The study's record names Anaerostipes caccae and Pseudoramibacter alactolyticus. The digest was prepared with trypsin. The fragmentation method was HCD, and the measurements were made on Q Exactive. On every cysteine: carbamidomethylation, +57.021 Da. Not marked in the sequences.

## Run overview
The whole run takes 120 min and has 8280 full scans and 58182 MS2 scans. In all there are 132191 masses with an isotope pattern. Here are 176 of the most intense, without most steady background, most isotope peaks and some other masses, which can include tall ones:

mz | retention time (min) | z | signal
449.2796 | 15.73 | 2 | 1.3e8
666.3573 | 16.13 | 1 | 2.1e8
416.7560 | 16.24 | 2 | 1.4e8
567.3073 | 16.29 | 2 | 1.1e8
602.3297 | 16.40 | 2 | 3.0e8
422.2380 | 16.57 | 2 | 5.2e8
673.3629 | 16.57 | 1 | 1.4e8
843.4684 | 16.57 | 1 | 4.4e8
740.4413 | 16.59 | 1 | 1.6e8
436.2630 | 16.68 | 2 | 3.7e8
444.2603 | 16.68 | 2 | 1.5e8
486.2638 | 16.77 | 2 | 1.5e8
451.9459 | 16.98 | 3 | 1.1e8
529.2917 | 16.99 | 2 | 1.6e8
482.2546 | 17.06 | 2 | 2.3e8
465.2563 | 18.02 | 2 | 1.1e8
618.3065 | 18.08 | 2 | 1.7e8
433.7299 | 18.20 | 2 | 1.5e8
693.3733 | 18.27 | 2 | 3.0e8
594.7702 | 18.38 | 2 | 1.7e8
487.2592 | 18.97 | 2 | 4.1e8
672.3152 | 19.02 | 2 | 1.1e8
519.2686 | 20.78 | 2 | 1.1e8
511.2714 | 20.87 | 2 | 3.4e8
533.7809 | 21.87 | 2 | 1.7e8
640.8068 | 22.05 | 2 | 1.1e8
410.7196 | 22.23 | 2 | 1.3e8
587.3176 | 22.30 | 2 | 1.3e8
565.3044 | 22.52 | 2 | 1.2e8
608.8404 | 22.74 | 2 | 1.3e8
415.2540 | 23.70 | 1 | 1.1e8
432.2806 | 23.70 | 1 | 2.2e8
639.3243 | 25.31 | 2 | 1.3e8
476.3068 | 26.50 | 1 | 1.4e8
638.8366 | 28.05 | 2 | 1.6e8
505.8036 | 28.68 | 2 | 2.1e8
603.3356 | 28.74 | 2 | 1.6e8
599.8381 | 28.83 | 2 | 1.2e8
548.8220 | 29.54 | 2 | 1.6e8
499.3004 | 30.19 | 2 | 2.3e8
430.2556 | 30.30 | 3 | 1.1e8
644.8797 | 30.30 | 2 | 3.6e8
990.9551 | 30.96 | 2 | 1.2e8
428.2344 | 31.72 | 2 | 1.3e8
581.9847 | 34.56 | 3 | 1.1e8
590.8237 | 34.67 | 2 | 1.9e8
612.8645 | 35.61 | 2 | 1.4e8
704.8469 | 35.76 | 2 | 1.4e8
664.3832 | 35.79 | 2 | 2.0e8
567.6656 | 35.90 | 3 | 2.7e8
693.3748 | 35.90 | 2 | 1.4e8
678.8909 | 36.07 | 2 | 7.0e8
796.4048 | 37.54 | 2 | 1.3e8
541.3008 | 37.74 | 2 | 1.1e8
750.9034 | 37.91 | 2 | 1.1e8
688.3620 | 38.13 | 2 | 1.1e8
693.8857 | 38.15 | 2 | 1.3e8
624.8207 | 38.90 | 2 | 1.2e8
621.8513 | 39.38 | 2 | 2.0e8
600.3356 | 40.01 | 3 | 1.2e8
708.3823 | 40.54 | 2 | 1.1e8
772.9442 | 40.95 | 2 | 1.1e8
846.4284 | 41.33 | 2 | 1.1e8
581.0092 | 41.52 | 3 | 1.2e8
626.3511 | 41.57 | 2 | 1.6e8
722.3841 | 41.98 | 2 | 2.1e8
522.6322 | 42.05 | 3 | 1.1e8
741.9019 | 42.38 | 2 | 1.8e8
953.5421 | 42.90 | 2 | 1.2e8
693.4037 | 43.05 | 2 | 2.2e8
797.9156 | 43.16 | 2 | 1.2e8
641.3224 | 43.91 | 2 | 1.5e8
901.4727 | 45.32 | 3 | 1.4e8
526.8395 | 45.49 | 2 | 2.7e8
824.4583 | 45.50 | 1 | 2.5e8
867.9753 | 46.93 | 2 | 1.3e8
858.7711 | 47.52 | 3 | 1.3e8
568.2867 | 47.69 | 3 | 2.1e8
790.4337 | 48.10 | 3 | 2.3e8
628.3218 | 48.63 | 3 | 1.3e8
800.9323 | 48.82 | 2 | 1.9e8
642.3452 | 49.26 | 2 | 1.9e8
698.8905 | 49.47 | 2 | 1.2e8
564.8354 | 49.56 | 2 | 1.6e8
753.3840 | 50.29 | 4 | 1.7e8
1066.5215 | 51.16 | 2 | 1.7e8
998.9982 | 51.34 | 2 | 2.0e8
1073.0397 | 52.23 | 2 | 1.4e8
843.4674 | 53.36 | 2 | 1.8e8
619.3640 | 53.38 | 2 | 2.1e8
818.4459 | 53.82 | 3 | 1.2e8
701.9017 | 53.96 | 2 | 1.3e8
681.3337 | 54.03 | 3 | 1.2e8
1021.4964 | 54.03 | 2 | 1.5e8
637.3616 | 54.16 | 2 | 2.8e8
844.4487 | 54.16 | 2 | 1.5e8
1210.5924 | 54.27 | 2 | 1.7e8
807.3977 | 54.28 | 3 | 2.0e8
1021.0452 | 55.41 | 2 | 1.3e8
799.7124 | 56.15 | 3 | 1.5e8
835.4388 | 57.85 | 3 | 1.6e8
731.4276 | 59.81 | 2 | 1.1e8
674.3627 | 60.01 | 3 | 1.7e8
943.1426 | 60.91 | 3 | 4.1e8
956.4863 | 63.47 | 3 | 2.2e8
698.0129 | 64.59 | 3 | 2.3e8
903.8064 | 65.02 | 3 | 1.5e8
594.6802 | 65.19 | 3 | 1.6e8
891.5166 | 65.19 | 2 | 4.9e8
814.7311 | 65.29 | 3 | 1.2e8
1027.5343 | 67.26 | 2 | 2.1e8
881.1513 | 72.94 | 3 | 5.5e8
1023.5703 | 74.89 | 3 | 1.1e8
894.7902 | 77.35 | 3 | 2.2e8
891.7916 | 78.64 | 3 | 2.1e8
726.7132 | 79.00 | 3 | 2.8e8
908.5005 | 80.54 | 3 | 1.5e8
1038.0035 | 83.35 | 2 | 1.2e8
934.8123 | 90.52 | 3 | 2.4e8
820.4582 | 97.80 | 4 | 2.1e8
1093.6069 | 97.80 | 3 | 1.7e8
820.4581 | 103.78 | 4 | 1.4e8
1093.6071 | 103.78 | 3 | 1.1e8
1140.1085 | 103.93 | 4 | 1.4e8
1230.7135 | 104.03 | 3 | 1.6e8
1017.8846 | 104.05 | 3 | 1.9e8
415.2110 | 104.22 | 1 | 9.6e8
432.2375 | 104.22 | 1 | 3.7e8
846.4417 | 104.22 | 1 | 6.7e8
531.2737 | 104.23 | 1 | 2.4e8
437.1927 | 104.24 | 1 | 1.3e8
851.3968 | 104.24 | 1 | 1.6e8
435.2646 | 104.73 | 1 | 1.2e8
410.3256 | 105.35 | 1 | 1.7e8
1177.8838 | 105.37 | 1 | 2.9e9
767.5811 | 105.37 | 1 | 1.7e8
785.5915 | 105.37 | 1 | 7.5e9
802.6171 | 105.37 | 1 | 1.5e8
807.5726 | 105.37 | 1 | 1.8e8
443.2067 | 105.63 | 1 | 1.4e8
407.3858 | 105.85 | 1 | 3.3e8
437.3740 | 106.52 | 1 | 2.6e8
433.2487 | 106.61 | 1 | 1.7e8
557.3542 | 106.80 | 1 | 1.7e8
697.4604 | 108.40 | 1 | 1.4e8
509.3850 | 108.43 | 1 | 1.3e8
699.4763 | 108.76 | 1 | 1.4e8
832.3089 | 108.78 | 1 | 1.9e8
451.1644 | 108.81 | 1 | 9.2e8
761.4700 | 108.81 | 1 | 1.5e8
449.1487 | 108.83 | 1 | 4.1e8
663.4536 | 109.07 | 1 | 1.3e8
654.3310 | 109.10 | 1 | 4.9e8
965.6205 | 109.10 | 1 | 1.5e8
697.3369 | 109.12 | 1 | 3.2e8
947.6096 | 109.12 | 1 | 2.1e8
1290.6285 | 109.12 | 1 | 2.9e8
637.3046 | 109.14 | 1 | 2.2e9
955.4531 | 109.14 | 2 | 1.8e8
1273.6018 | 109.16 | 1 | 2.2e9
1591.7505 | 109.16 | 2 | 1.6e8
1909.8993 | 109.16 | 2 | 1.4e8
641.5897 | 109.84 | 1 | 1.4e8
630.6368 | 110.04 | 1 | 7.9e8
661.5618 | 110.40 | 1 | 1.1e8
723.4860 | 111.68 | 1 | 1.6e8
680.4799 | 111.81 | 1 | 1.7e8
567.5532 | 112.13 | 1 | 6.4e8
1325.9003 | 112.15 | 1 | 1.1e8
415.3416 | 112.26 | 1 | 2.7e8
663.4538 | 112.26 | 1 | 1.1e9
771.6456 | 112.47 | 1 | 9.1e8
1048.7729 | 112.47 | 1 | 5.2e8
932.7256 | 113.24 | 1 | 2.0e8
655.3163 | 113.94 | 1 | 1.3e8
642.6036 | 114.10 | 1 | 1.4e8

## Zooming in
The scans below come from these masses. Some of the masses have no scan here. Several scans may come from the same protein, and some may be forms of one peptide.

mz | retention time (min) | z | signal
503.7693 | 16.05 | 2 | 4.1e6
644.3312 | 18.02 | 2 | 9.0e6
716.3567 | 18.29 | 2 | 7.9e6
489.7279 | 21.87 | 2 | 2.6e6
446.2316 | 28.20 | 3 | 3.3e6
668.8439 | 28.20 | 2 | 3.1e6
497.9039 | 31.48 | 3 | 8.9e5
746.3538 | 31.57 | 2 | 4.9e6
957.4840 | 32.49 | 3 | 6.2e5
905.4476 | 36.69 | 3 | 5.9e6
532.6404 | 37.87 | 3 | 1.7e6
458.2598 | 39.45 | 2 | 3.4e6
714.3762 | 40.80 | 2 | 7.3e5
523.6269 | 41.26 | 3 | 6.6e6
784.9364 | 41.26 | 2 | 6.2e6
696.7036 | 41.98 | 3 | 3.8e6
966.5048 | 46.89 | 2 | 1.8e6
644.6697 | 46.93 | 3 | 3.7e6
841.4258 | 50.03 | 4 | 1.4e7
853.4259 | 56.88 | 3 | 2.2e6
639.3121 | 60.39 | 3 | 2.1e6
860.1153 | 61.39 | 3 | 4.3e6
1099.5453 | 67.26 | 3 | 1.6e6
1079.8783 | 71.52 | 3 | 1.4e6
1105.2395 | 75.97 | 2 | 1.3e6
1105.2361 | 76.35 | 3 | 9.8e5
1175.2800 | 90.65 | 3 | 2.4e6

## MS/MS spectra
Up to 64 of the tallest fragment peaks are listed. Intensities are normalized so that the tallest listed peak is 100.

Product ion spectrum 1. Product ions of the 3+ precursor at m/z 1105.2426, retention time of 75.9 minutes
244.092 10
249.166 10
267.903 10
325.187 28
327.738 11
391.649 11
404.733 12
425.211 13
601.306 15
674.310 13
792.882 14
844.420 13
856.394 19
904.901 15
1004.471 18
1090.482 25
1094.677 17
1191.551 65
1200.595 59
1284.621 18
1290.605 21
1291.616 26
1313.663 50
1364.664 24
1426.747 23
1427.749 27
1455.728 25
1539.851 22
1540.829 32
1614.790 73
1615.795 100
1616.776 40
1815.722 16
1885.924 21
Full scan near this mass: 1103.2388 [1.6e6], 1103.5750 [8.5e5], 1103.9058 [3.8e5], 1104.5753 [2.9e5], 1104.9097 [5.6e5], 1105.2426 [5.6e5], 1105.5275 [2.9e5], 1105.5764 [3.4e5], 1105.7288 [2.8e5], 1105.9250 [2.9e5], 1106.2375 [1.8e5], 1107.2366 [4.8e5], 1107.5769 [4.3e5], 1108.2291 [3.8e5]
Annotated peaks: 325.187 -> int(PNL), 856.394 -> y7, 1090.482 -> y9, 1191.551 -> y10, 1200.595 -> b11, 1290.605 -> y11, 1291.616 -> y11 13C, 1313.663 -> b12, 1426.747 -> b13, 1427.749 -> b13 13C, 1539.851 -> b14, 1614.790 -> y14, 1615.795 -> y14 13C, 1885.924 -> y17
Suggested sequence: IFLTHGSDITDIIISAPNLVTSFDFNAAYR as its M+2 isotope, probability 90%

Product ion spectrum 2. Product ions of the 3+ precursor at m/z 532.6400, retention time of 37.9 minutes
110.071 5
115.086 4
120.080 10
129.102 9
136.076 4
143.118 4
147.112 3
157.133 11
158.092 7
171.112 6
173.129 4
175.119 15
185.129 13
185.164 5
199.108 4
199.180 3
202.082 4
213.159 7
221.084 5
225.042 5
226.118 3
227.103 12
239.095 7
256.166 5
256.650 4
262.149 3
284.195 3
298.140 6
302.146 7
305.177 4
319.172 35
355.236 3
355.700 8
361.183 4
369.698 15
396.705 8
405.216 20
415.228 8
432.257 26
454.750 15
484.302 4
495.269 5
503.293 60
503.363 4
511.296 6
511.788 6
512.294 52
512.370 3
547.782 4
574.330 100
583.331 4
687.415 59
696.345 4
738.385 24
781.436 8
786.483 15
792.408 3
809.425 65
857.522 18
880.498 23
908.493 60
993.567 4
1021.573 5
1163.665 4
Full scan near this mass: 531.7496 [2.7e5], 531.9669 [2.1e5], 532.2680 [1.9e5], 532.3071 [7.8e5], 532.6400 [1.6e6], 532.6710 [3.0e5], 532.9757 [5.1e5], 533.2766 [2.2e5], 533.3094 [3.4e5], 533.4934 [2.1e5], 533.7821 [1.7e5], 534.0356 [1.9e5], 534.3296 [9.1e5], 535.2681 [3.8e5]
Annotated peaks: 143.118 -> int(AV-CO), 157.133 -> int(LA-CO), 158.092 -> y1-NH3, 171.112 -> int(AV), 175.119 -> y1, 185.129 -> int(LA), 185.164 -> int(VL-CO), 199.108 -> int(PE-CO), 213.159 -> int(VL), 227.103 -> int(PE), 256.166 -> int(LAA), 256.650 -> b4++, 262.149 -> y2, 284.195 -> int(AVL), 298.140 -> int(PEA), 302.146 -> y3-NH3, 305.177 -> b5++, 319.172 -> y3, 355.236 -> int(AVLA), 361.183 -> b6-NH3++, 369.698 -> b6++, 396.705 -> b7-NH3++, 405.216 -> b7++, 415.228 -> y4-NH3, 432.257 -> y4, 454.750 -> b8++, 484.302 -> a4, 495.269 -> b4-NH3, 503.293 -> y5, 511.296 -> b9++, 512.294 -> b4, 574.330 -> y6, 687.415 -> y7, 738.385 -> b6, 781.436 -> a7, 786.483 -> y8, 809.425 -> b7, 857.522 -> y9, 880.498 -> a8, 908.493 -> b8, 1021.573 -> b9
Suggested sequence: IRQNPEAVLAALGSR as its M+1 isotope, probability 99%

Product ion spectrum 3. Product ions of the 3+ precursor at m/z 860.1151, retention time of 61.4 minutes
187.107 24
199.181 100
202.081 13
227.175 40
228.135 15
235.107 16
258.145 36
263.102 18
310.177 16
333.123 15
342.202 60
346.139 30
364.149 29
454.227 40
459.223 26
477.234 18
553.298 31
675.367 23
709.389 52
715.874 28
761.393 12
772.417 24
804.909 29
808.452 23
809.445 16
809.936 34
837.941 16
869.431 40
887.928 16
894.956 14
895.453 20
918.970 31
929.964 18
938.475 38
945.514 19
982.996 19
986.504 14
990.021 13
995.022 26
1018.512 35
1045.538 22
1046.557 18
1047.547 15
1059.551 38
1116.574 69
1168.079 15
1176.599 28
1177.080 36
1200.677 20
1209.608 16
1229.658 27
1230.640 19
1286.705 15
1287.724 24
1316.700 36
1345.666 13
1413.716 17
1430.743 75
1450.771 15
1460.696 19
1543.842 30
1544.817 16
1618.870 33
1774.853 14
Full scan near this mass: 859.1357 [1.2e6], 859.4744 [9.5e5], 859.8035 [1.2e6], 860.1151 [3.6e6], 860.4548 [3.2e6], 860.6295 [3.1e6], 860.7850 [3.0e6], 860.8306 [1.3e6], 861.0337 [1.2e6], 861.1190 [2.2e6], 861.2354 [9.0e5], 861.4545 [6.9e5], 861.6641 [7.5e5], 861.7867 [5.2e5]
Annotated peaks: 199.181 -> a2, 202.081 -> int(SN), 227.175 -> b2, 228.135 -> int(IN), 235.107 -> int(DF-CO), 258.145 -> int(SGI), 263.102 -> int(DF), 310.177 -> y2, 333.123 -> int(SNM), 342.202 -> b3, 346.139 -> int(DFT-H2O), 364.149 -> int(DFT), 454.227 -> y4, 477.234 -> int(IDFT), 553.298 -> y5, 709.389 -> y7, 715.874 -> y14++, 772.417 -> y15++, 808.452 -> y8, 837.941 -> y16++, 894.956 -> y17++, 895.453 -> y17++ 13C, 929.964 -> y18-NH3++, 938.475 -> y18++, 945.514 -> y9, 986.504 -> y19-NH3++, 995.022 -> y19++, 1045.538 -> y20++, 1059.551 -> y10, 1168.079 -> y22-NH3++, 1176.599 -> y22++, 1229.658 -> y12, 1316.700 -> y13, 1413.716 -> y14-NH3, 1430.743 -> y14, 1543.842 -> y15
Suggested sequence: LIDFTLSNMINSGINHVGVVGSYK, probability 99%

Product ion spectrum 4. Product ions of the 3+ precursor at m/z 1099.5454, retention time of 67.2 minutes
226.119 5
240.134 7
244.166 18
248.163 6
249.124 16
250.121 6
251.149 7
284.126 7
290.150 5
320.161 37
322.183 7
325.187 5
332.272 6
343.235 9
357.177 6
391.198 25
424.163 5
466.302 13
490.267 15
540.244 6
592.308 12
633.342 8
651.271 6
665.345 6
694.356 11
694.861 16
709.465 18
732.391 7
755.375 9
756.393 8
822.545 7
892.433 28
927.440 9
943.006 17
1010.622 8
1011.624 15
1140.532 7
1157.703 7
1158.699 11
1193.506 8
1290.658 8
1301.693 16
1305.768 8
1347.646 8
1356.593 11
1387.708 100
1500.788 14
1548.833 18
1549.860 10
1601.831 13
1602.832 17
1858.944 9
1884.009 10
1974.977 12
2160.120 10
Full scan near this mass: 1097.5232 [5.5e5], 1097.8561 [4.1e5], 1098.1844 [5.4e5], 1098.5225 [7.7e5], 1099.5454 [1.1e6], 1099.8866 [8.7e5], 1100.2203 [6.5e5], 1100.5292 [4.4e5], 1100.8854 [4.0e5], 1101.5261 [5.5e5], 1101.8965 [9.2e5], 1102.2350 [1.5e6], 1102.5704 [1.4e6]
Annotated peaks: 248.163 -> y2, 249.124 -> b2, 284.126 -> int(PDA), 290.150 -> int(FAA), 320.161 -> b3, 357.177 -> int(LEN), 391.198 -> b4, 490.267 -> b5, 592.308 -> y6, 694.356 -> y13++, 694.861 -> y13++ 13C, 732.391 -> b7, 755.375 -> y7, 892.433 -> y8, 1290.658 -> y12, 1347.646 -> y25++, 1387.708 -> y13, 1500.788 -> y14, 1601.831 -> y15, 1602.832 -> y15 13C
Suggested sequence: TFAAVLENYQN[Deamidated]ADGSITIPDALVHYMGGVTK, probability 40% / TFAAVLEN[Deamidated]YQNADGSITIPDALVHYMGGVTK, probability 35% / TFAAVLENYQ[Deamidated]NADGSITIPDALVHYMGGVTK, probability 10%

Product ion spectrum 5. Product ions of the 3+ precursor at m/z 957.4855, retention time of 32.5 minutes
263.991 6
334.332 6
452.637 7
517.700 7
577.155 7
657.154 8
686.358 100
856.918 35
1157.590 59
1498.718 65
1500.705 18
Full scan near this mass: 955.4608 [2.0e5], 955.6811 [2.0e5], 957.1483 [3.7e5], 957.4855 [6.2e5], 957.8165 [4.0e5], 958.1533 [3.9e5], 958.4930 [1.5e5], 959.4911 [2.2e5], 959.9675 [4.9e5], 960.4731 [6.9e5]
Annotated peaks: 686.358 -> y11++, 856.918 -> y14++, 1157.590 -> b11, 1498.718 -> b14
Suggested sequence: RSFATTPPALDPEDPRNPALQEQYR as its M+1 isotope, probability 60%

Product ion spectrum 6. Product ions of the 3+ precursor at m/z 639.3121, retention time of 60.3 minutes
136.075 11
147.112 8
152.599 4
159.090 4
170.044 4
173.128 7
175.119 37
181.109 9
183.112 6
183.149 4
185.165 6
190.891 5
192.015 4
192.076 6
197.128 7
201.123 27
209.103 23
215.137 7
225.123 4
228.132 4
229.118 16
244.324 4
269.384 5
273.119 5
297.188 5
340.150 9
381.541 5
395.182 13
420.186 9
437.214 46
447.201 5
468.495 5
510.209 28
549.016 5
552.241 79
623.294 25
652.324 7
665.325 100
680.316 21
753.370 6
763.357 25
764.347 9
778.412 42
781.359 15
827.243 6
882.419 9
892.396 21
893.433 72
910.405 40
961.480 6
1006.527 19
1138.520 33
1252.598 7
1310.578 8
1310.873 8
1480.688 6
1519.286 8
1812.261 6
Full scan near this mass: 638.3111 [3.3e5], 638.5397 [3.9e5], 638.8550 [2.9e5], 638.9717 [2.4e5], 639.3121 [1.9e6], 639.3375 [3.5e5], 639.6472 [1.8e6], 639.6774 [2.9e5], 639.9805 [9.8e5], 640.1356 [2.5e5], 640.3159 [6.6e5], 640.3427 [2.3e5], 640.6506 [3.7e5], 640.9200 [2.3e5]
Annotated peaks: 159.090 -> imm W, 175.119 -> y1, 181.109 -> a2, 201.123 -> int(DL-CO), 209.103 -> b2, 229.118 -> int(DL), 273.119 -> y2-NH3, 395.182 -> b3, 420.186 -> y3-NH3, 437.214 -> y3, 510.209 -> b4, 552.241 -> y4, 623.294 -> b5, 652.324 -> a6, 665.325 -> y5, 680.316 -> b6, 753.370 -> a7, 763.357 -> b7-H2O, 778.412 -> y6, 781.359 -> b7, 892.396 -> b8-H2O, 893.433 -> y7, 910.405 -> b8, 1006.527 -> y8, 1138.520 -> b10
Suggested sequence: AHWDLGTELDILDFDR, probability 99%

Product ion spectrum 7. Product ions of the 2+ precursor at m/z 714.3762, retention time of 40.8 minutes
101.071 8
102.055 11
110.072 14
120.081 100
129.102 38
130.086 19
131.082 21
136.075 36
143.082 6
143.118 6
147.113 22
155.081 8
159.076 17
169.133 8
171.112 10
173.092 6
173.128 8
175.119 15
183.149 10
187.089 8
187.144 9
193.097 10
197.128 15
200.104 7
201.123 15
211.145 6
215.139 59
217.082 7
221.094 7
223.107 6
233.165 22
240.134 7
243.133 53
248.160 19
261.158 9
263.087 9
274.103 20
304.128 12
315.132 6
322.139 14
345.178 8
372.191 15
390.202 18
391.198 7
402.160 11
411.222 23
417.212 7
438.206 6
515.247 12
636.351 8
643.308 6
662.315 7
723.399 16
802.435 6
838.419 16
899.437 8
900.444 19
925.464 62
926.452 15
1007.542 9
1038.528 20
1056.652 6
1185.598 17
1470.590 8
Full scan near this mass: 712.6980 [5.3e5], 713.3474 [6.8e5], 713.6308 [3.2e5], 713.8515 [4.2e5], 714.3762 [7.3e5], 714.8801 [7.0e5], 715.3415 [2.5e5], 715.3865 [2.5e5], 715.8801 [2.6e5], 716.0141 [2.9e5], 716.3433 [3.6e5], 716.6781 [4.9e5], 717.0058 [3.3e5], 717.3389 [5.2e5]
Annotated peaks: 101.071 -> imm Q, 102.055 -> a1, 120.081 -> imm F, 129.102 -> y1-H2O, 130.086 -> y1-NH3, 136.075 -> imm Y, 147.113 -> y1, 173.128 -> int(LS-CO), 200.104 -> int(AQ), 201.123 -> int(LS), 215.139 -> a2, 233.165 -> int(LF-CO), 243.133 -> b2, 248.160 -> y2, 261.158 -> int(LF), 274.103 -> int(SDA), 372.191 -> b3-H2O, 390.202 -> b3, 402.160 -> int(SDAQ), 411.222 -> y3, 723.399 -> y6, 838.419 -> y7, 925.464 -> y8, 1038.528 -> y9, 1185.598 -> y10
Suggested sequence: ELFLSDAQIYTK, probability 99%

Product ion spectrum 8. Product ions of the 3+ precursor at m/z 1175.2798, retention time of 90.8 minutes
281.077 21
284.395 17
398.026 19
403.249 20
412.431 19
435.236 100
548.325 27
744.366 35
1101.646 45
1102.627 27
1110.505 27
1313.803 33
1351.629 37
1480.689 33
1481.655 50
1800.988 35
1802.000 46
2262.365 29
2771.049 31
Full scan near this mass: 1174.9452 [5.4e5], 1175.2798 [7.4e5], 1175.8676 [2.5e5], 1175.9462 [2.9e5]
Annotated peaks: 403.249 -> b3, 435.236 -> y3, 548.325 -> y4, 744.366 -> b6, 1101.646 -> y9, 1313.803 -> y11, 1351.629 -> b11, 1480.689 -> b12, 1800.988 -> y16, 1802.000 -> y16 13C
Suggested sequence: FVRPEDSYDELEKLTADAEVILQQLAIPYR as its M+2 isotope, probability 90%

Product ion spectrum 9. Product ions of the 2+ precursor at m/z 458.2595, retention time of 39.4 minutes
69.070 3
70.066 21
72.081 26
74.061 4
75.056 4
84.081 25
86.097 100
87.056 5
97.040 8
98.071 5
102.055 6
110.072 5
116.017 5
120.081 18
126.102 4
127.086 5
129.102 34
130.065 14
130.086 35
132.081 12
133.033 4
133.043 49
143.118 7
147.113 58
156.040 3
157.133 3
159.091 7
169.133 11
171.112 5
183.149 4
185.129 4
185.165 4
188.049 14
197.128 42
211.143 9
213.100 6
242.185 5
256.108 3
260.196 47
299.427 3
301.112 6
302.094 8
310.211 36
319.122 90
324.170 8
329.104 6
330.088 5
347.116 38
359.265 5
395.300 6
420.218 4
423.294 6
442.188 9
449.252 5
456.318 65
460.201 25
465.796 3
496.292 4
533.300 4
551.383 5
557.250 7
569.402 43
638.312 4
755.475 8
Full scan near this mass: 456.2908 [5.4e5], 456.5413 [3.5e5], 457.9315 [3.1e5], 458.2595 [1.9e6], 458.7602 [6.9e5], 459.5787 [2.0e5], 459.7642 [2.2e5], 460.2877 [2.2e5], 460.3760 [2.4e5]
Annotated peaks: 70.066 -> imm P, 72.081 -> imm V, 84.081 -> imm K-NH3, 86.097 -> imm L/I, 129.102 -> y1-H2O, 130.086 -> y1-NH3, 133.043 -> a1, 147.113 -> y1, 159.091 -> imm W, 169.133 -> int(PV-CO), 183.149 -> int(LP-CO), 197.128 -> int(PV), 211.143 -> int(LP), 242.185 -> y2-H2O, 260.196 -> y2, 310.211 -> int(LPV), 319.122 -> a2, 329.104 -> b2-H2O, 347.116 -> b2, 359.265 -> y3, 423.294 -> int(LPVI), 442.188 -> b3-H2O, 449.252 -> precursor-H2O++, 456.318 -> y4, 460.201 -> b3, 496.292 -> int(WLPV), 557.250 -> b4, 569.402 -> y5, 638.312 -> b5-H2O, 755.475 -> y6
Suggested sequence: CWLPVIK, probability 99%

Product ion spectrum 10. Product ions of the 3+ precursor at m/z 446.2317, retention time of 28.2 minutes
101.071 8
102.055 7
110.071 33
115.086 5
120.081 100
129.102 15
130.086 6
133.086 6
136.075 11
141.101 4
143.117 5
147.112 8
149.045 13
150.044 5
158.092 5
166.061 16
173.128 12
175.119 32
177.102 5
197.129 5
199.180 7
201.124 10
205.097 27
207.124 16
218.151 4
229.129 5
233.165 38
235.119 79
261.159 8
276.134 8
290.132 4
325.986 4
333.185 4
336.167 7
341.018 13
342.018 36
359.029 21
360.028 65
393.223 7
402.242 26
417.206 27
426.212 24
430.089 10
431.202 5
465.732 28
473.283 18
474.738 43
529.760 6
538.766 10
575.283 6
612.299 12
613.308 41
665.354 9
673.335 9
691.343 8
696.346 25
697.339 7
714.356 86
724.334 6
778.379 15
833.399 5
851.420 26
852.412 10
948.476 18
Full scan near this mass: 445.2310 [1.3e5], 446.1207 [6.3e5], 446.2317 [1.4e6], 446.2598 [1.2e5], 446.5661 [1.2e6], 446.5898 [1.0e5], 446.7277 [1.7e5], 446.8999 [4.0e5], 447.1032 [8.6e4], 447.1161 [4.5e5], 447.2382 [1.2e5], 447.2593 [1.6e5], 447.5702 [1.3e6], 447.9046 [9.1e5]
Annotated peaks: 110.071 -> imm H, 120.081 -> imm F, 136.075 -> imm Y, 158.092 -> y1-NH3, 175.119 -> y1, 177.102 -> int(FG-CO), 205.097 -> int(FG), 207.124 -> int(PH-CO), 229.129 -> y2-NH3, 233.165 -> a2, 235.119 -> int(PH), 261.159 -> b2, 276.134 -> int(FGA), 336.167 -> int(PHT), 393.223 -> y3, 417.206 -> y7-H2O++, 426.212 -> y7++, 465.732 -> y8-H2O++, 474.738 -> y8++, 529.760 -> y10-H2O++, 538.766 -> y10++, 612.299 -> y11++, 613.308 -> y5, 696.346 -> y6-H2O, 714.356 -> y6, 833.399 -> y7-H2O, 851.420 -> y7, 948.476 -> y8
Suggested sequence: IFGAPHTGYFAR, probability 99%

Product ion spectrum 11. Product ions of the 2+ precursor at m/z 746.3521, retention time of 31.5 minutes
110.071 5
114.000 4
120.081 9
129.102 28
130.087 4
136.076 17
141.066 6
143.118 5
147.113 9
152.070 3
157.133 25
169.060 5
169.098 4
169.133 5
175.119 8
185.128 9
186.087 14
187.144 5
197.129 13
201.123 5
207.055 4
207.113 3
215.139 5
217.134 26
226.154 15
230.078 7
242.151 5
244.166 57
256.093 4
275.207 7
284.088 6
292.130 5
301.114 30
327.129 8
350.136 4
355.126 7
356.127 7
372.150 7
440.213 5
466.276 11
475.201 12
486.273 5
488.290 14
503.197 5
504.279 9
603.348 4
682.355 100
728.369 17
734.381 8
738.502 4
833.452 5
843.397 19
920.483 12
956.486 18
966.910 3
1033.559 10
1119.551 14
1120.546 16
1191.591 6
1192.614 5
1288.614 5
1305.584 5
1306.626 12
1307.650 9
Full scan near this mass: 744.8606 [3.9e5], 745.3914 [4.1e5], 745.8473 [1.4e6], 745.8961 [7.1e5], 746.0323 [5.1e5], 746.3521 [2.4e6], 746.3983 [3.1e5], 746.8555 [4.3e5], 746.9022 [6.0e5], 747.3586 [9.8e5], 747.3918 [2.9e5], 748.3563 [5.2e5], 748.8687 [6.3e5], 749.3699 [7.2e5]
Annotated peaks: 120.081 -> imm F, 136.076 -> imm Y, 169.060 -> b2-NH3, 175.119 -> y1, 186.087 -> b2, 284.088 -> b3-NH3, 301.114 -> b3, 350.136 -> int(DAY), 355.126 -> b4-NH3, 372.150 -> b4, 466.276 -> y3, 728.369 -> y5, 843.397 -> y6, 956.486 -> y7, 1119.551 -> y8, 1120.546 -> y8 13C
Suggested sequence: ANDAYLDFDKYR as its M+1 isotope, probability 99%

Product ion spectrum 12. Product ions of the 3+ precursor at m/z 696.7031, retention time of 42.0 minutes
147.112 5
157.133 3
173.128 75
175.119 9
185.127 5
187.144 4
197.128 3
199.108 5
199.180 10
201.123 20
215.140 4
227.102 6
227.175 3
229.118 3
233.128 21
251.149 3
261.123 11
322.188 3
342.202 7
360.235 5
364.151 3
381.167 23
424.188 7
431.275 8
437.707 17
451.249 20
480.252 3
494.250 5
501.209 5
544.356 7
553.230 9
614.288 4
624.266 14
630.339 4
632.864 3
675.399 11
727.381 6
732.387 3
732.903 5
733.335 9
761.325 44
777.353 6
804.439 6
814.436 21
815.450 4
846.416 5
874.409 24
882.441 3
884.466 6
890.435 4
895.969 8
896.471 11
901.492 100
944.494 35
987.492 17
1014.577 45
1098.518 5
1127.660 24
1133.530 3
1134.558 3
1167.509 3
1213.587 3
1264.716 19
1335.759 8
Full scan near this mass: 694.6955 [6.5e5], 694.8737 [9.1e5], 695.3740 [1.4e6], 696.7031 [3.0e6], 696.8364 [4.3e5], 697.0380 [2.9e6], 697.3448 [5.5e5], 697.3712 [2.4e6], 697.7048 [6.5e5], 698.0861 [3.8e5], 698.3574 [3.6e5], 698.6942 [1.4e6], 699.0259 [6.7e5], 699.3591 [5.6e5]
Annotated peaks: 157.133 -> int(LA-CO), 173.128 -> a2, 175.119 -> y1, 185.127 -> int(LA), 197.128 -> int(VP), 199.108 -> int(PE-CO), 199.180 -> int(IL-CO), 201.123 -> b2, 227.102 -> int(PE), 227.175 -> int(IL), 233.128 -> int(PY-CO), 251.149 -> int(HI), 261.123 -> int(PY), 322.188 -> int(AHI), 360.235 -> y3, 364.151 -> int(YEA), 424.188 -> int(PYY), 431.275 -> y4, 451.249 -> y8++, 501.209 -> int(YEAH), 544.356 -> y5, 553.230 -> int(PYYE), 624.266 -> int(PYYEA), 632.864 -> y11++, 675.399 -> y6, 732.903 -> y13++, 761.325 -> int(PYYEAH), 804.439 -> y7, 814.436 -> y14++, 884.466 -> y8-NH3, 895.969 -> y15++, 896.471 -> y15++ 13C, 901.492 -> y8, 944.494 -> y16++, 1014.577 -> y9, 1127.660 -> y10, 1264.716 -> y11, 1335.759 -> y12
Suggested sequence: TVPYYEAHILPEMLAGKR, probability 99%

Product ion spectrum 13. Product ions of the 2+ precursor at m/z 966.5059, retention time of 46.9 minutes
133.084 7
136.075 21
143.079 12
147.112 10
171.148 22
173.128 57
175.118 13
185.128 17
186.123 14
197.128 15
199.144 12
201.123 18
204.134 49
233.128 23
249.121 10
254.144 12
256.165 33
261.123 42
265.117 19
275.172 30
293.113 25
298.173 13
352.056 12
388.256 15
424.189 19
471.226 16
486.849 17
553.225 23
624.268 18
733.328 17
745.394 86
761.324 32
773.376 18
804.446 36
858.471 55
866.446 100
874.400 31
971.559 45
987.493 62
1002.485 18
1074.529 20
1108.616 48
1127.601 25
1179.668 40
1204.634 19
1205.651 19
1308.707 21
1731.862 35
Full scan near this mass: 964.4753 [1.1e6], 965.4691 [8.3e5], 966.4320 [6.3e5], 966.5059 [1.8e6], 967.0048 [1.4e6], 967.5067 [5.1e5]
Against scan 12, the neutral mass is about 156.09 Da lighter. Shared peaks include that scan's b2. Moved by the same mass: that scan's y5 to 388.256 (y4 here), y8 to 745.394 (y7 here), y9 to 858.471 (y8 here), y10 to 971.559 (y9 here), y11 to 1108.616 (y10 here).
Annotated peaks: 136.075 -> imm Y, 147.112 -> y1, 173.128 -> a2, 185.128 -> int(LA), 186.123 -> y2-H2O, 197.128 -> int(VP), 201.123 -> b2, 204.134 -> y2, 233.128 -> int(PY-CO), 261.123 -> int(PY), 265.117 -> int(YE-CO), 275.172 -> y3, 293.113 -> int(YE), 298.173 -> b3, 388.256 -> y4, 424.189 -> int(PYY), 471.226 -> int(LPEM), 553.225 -> int(PYYE), 624.268 -> int(PYYEA), 745.394 -> y7, 761.324 -> int(PYYEAH), 858.471 -> y8, 866.446 -> y15++, 971.559 -> y9, 1074.529 -> b9, 1108.616 -> y10, 1179.668 -> y11, 1308.707 -> y12, 1731.862 -> y15
Suggested sequence: TVPYYEAHILPEMLAGK, probability 99%

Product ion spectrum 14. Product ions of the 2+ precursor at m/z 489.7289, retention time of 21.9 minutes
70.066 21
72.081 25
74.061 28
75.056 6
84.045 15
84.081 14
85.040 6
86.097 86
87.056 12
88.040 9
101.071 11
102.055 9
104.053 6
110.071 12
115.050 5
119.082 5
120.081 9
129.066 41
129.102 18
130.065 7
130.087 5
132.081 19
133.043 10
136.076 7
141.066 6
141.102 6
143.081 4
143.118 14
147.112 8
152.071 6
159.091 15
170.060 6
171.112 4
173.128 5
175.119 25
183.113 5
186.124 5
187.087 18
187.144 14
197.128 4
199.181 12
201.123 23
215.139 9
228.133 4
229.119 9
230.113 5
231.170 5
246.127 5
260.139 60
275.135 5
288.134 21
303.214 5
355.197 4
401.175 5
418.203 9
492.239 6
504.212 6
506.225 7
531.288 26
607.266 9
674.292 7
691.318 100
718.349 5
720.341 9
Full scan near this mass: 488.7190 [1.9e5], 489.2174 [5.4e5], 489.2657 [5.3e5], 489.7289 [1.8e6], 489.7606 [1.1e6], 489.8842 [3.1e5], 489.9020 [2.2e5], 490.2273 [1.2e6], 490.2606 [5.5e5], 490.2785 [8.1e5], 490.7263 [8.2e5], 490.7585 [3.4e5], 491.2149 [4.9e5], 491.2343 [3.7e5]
Annotated peaks: 74.061 -> a1, 84.045 -> imm E-H2O, 86.097 -> imm L/I, 87.056 -> imm N, 102.055 -> imm E, 133.043 -> imm C(cam), 159.091 -> imm W, 175.119 -> y1, 228.133 -> int(LN), 260.139 -> a2, 288.134 -> b2, 401.175 -> y3-NH3, 418.203 -> y3, 531.288 -> y4, 674.292 -> y5-NH3, 691.318 -> y5
Suggested sequence: TWCLNER, probability 95%

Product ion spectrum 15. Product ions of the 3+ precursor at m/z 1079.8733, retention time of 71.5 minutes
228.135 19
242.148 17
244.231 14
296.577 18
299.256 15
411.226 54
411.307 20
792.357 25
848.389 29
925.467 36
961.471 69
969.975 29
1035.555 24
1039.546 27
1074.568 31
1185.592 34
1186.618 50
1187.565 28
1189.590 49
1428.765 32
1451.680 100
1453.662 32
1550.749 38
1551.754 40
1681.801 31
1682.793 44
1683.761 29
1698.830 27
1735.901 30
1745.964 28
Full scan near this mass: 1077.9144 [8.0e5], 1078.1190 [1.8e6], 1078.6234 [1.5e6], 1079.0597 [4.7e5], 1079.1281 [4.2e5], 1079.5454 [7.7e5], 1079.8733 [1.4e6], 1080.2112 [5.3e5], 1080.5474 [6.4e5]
Annotated peaks: 411.226 -> y3, 848.389 -> b7, 961.471 -> b8, 969.975 -> b16++, 1039.546 -> y9, 1074.568 -> b9, 1186.618 -> y10, 1189.590 -> b10, 1451.680 -> b12, 1550.749 -> b13, 1551.754 -> b13 13C, 1681.801 -> b14, 1682.793 -> b14 13C
Suggested sequence: FREVNSDLLDFDVMKELFLSDAQ[Deamidated]IYTK, probability 65% / FREVNSDLLDFDVMKELFLSDAQIYTK as its M+1 isotope, probability 20%
Either deamidation, or the instrument picked a heavier isotope.

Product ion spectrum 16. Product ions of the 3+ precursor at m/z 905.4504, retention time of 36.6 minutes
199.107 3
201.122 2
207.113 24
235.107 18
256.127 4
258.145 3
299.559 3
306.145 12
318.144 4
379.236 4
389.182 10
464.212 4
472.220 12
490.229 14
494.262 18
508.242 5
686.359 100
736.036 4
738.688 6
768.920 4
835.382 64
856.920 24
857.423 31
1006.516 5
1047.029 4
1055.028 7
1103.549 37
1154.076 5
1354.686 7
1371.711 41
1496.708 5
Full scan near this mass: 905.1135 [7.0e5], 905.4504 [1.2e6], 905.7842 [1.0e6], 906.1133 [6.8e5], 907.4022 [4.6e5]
Annotated peaks: 199.107 -> int(TP), 207.113 -> a2, 235.107 -> b2, 306.145 -> b3, 379.236 -> int(PPAL), 389.182 -> b4-H2O, 490.229 -> b5-H2O, 494.262 -> int(PPALD), 508.242 -> b5, 686.359 -> y11++, 856.920 -> y14++, 857.423 -> y14++ 13C, 1055.028 -> y18++, 1103.549 -> y19++, 1154.076 -> y20++, 1354.686 -> y11-NH3, 1371.711 -> y11
Suggested sequence: SFATTPPALDPEDPRNPALQEQYR as its M+1 isotope, probability 90%

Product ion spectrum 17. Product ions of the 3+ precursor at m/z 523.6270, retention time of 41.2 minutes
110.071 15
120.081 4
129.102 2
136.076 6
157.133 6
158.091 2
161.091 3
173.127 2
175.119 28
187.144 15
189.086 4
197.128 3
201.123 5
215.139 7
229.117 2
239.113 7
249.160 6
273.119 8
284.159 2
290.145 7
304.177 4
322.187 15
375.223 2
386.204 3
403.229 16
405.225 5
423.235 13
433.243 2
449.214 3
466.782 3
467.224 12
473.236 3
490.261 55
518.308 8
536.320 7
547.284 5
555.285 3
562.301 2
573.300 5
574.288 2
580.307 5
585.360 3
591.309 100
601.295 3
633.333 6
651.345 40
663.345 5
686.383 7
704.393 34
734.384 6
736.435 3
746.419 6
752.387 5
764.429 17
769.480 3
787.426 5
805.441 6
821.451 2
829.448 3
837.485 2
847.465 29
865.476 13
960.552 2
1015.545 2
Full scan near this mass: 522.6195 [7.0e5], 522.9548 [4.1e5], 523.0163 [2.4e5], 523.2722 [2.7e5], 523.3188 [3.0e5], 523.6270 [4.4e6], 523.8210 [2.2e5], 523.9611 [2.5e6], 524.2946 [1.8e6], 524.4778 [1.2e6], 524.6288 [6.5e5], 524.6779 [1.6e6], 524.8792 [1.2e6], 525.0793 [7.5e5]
Annotated peaks: 110.071 -> imm H, 157.133 -> a2, 158.091 -> y1-NH3, 161.091 -> int(TS-CO), 173.127 -> int(SL-CO), 175.119 -> y1, 187.144 -> int(TL-CO), 189.086 -> int(TS), 197.128 -> int(TL-H2O), 201.123 -> int(SL), 215.139 -> int(TL), 229.117 -> int(LD), 239.113 -> int(HT), 273.119 -> y2-NH3, 290.145 -> y2, 304.177 -> b3-H2O, 322.187 -> b3, 386.204 -> y3-NH3, 403.229 -> y3, 405.225 -> b4-H2O, 423.235 -> b4, 433.243 -> b8++, 467.224 -> int(HTLD), 473.236 -> y4-NH3, 490.261 -> y4, 518.308 -> b5-H2O, 536.320 -> b5, 573.300 -> y5-H2O, 574.288 -> y5-NH3, 591.309 -> y5, 633.333 -> b6-H2O, 651.345 -> b6, 686.383 -> y6-H2O, 704.393 -> y6, 736.435 -> a7, 746.419 -> b7-H2O, 764.429 -> b7, 787.426 -> y7-H2O, 805.441 -> y7, 837.485 -> a8, 847.465 -> b8-H2O, 865.476 -> b8, 960.552 -> b9-H2O, 1015.545 -> y9-H2O
Suggested sequence: AIHTLDLTLTSLDR, probability 99%

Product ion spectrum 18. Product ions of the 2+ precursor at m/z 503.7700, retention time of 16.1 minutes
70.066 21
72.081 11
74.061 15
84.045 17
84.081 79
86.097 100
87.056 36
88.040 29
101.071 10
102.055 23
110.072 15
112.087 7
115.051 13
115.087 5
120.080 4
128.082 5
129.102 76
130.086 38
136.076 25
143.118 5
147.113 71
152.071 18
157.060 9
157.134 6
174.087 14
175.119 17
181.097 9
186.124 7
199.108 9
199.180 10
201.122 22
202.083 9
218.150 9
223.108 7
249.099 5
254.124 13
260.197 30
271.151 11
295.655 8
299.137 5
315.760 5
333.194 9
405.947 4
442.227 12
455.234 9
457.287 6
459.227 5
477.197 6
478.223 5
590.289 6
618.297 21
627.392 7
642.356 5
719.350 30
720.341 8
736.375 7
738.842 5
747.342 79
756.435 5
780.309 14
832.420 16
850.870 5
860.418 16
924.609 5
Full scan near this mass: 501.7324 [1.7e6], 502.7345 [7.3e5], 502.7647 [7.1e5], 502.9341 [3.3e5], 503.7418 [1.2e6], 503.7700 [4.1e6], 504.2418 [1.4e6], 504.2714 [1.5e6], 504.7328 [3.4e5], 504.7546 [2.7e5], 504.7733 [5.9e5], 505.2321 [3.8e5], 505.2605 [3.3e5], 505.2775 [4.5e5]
Annotated peaks: 70.066 -> imm P, 84.045 -> imm E-H2O, 84.081 -> imm K-NH3, 86.097 -> imm L/I, 87.056 -> a1, 102.055 -> imm E, 112.087 -> imm R-NH3, 129.102 -> y1-H2O, 130.086 -> y1-NH3, 136.076 -> imm Y, 147.113 -> y1, 254.124 -> b2-NH3, 260.197 -> y2, 271.151 -> b2, 455.234 -> b4, 477.197 -> int(PSYE), 618.297 -> b5, 719.350 -> y6-NH3, 736.375 -> y6, 747.342 -> b6, 860.418 -> b7
Suggested sequence: NRPSYELK, probability 65%

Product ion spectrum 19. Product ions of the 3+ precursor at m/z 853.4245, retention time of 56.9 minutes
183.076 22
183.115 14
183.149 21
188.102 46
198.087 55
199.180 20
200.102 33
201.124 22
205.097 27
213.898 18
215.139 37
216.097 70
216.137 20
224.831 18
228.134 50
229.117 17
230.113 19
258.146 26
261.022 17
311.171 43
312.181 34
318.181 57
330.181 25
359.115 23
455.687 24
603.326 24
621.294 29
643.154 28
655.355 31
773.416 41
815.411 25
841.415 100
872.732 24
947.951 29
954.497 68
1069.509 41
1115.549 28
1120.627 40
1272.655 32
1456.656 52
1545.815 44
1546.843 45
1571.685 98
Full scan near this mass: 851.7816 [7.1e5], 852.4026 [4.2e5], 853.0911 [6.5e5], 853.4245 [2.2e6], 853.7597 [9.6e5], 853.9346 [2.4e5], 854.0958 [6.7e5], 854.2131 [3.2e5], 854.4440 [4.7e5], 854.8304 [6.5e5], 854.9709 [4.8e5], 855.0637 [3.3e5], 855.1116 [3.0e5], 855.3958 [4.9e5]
Annotated peaks: 188.102 -> a2, 198.087 -> b2-H2O, 201.124 -> int(ID-CO), 205.097 -> int(GF), 215.139 -> int(TI), 216.097 -> b2, 228.134 -> int(LN), 229.117 -> int(ID), 311.171 -> b3-H2O, 312.181 -> y2, 318.181 -> int(IGF), 655.355 -> y5, 841.415 -> y7, 947.951 -> y17-NH3++, 954.497 -> y8, 1069.509 -> y9, 1456.656 -> y13, 1571.685 -> y14
Suggested sequence: NTIGFILNIDGDNTDLGELTEHR as its M+1 isotope, probability 85%

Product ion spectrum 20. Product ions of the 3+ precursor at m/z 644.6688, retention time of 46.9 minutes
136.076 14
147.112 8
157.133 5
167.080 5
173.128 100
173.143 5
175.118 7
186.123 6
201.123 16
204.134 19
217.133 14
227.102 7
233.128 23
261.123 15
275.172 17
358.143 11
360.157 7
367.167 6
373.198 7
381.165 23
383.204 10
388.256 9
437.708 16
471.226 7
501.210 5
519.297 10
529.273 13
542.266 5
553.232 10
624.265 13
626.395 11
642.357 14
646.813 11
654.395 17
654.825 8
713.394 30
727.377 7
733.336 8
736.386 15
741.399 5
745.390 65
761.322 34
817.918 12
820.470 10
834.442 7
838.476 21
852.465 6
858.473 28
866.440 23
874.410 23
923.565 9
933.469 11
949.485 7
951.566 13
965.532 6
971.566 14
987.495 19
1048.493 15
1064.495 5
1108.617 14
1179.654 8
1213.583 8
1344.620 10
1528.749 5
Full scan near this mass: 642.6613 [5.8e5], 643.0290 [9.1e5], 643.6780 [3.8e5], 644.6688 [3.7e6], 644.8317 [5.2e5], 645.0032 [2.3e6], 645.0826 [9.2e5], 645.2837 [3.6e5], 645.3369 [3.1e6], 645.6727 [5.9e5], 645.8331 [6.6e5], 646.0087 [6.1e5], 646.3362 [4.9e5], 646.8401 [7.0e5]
The same neutral mass as scan 13, at another charge and at about the same time. Shared peaks include that scan's y3, y4, y7, y8, y9, y10, y11 and y15++.
Annotated peaks: 136.076 -> imm Y, 147.112 -> y1, 173.128 -> a2, 186.123 -> y2-H2O, 201.123 -> b2, 204.134 -> y2, 227.102 -> int(PE), 233.128 -> int(PY-CO), 261.123 -> int(PY), 275.172 -> y3, 358.143 -> int(PEM), 373.198 -> y7++, 388.256 -> y4, 471.226 -> int(LPEM), 501.210 -> int(YEAH), 519.297 -> y5, 542.266 -> int(PEMLA), 553.232 -> int(PYYE), 624.265 -> int(PYYEA), 727.377 -> y7-H2O, 736.386 -> y13++, 745.390 -> y7, 761.322 -> int(PYYEAH), 817.918 -> y14++, 858.473 -> y8, 866.440 -> y15++, 971.566 -> y9, 1108.617 -> y10, 1179.654 -> y11
Suggested sequence: TVPYYEAHILPEMLAGK, probability 99%

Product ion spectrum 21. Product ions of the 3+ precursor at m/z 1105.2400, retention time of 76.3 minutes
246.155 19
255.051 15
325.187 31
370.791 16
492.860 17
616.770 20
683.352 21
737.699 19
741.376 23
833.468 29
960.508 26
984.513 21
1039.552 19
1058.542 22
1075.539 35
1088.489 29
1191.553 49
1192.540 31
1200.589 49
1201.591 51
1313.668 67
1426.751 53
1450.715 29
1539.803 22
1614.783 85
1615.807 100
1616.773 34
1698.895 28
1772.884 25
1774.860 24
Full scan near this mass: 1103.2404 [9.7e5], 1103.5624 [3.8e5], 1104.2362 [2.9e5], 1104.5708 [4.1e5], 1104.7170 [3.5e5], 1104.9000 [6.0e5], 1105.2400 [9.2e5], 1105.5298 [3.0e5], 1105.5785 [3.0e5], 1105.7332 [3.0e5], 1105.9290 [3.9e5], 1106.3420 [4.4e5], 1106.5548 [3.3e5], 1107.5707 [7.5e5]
Annotated peaks: 325.187 -> int(PNL), 741.376 -> y6, 984.513 -> b9, 1191.553 -> y10, 1200.589 -> b11, 1201.591 -> b11 13C, 1313.668 -> b12, 1426.751 -> b13, 1614.783 -> y14, 1772.884 -> y16
Suggested sequence: IFLTHGSDITDIIISAPNLVTSFDFNAAYR as its M+2 isotope, probability 90%

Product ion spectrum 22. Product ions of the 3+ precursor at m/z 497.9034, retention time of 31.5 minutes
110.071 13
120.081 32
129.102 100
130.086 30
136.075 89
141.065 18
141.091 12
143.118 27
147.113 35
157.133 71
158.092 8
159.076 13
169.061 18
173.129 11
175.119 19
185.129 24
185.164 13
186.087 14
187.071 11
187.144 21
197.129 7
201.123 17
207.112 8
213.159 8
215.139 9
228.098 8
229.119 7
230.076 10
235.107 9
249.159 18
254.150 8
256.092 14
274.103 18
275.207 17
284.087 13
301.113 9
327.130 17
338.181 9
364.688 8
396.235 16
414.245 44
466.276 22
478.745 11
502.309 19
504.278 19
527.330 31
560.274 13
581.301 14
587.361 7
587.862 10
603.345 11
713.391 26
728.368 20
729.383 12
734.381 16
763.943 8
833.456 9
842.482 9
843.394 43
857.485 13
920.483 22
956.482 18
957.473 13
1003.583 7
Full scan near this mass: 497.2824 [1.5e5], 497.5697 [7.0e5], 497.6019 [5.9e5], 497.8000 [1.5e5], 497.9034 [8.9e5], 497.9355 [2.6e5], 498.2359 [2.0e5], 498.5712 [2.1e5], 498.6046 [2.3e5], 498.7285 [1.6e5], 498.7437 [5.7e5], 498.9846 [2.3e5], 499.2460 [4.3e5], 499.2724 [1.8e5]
Annotated peaks: 120.081 -> imm F, 136.075 -> imm Y, 158.092 -> a2, 169.061 -> b2-NH3, 175.119 -> y1, 186.087 -> b2, 284.087 -> b3-NH3, 301.113 -> b3, 338.181 -> y2, 364.688 -> y5++, 466.276 -> y3, 478.745 -> y7++, 560.274 -> y8++, 581.301 -> y4, 728.368 -> y5, 843.394 -> y6, 956.482 -> y7
Suggested sequence: ANDAYLDFDKYR as its M+1 isotope, probability 99%

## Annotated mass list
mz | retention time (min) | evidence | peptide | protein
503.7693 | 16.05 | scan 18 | NRPSYELK (uncertain) | glgD, if the peptide is right
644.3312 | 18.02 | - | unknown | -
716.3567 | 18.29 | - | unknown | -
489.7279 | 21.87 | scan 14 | TWCLNER | gpmA
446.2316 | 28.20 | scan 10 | IFGAPHTGYFAR | glgD
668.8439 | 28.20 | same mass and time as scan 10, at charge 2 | IFGAPHTGYFAR | glgD
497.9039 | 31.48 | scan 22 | ANDAYLDFDKYR as its M+1 isotope | glgD
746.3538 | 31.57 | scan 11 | ANDAYLDFDKYR as its M+1 isotope | glgD
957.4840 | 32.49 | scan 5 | RSFATTPPALDPEDPRNPALQEQYR as its M+1 isotope (uncertain) | gpmA, if the peptide is right
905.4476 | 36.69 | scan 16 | SFATTPPALDPEDPRNPALQEQYR as its M+1 isotope | gpmA
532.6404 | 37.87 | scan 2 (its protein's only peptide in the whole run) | IRQNPEAVLAALGSR as its M+1 isotope | serS (rests on one peptide)
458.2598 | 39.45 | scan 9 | CWLPVIK | gpmA
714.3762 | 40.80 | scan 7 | ELFLSDAQIYTK | glgD
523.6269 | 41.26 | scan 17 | AIHTLDLTLTSLDR | gpmA
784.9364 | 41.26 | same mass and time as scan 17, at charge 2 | AIHTLDLTLTSLDR | gpmA
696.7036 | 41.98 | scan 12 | TVPYYEAHILPEMLAGKR | gpmA
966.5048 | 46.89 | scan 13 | TVPYYEAHILPEMLAGK | gpmA
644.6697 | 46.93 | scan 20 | TVPYYEAHILPEMLAGK | gpmA
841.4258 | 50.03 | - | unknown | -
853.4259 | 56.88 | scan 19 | NTIGFILNIDGDNTDLGELTEHR as its M+1 isotope | glgD
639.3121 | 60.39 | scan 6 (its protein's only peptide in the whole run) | AHWDLGTELDILDFDR | serS (rests on one peptide)
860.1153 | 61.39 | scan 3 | LIDFTLSNMINSGINHVGVVGSYK | glgD
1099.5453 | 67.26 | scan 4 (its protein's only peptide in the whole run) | TFAAVLENYQN[Deamidated]ADGSITIPDALVHYMGGVTK (uncertain) | serS (rests on one peptide)
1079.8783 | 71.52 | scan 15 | FREVNSDLLDFDVMKELFLSDAQ[Deamidated]IYTK (uncertain) | glgD
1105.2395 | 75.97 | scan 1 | IFLTHGSDITDIIISAPNLVTSFDFNAAYR as its M+2 isotope | glgD
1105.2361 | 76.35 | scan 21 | IFLTHGSDITDIIISAPNLVTSFDFNAAYR as its M+2 isotope | glgD
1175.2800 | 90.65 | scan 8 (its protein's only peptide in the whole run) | FVRPEDSYDELEKLTADAEVILQQLAIPYR as its M+2 isotope | serS (rests on one peptide)

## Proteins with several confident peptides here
- Scans 1, 3, 7, 10, 11, 15, 19, 21 and 22: 7 peptides of Glucose-1-phosphate adenylyltransferase, GlgD subunit (glgD, E6MEA3). These scans cover residues 3-25, 38-61, 111-140, 164-175, 230-241 and 248-274 of its 371 residues. Scan 18 may belong here too.
- Scans 2, 4, 6 and 8: 4 peptides of Serine--tRNA ligase (serS, E6MHS3). These scans cover residues 7-21, 138-153, 288-317 and 391-421 of its 424 residues.
- Scans 9, 12, 13, 14, 16, 17 and 20: 6 peptides of 2,3-bisphosphoglycerate-dependent phosphoglycerate mutase (gpmA, E6MHG1). These scans cover residues 62-89, 117-140 and 160-177 of its 249 residues. Scan 5 may belong here too.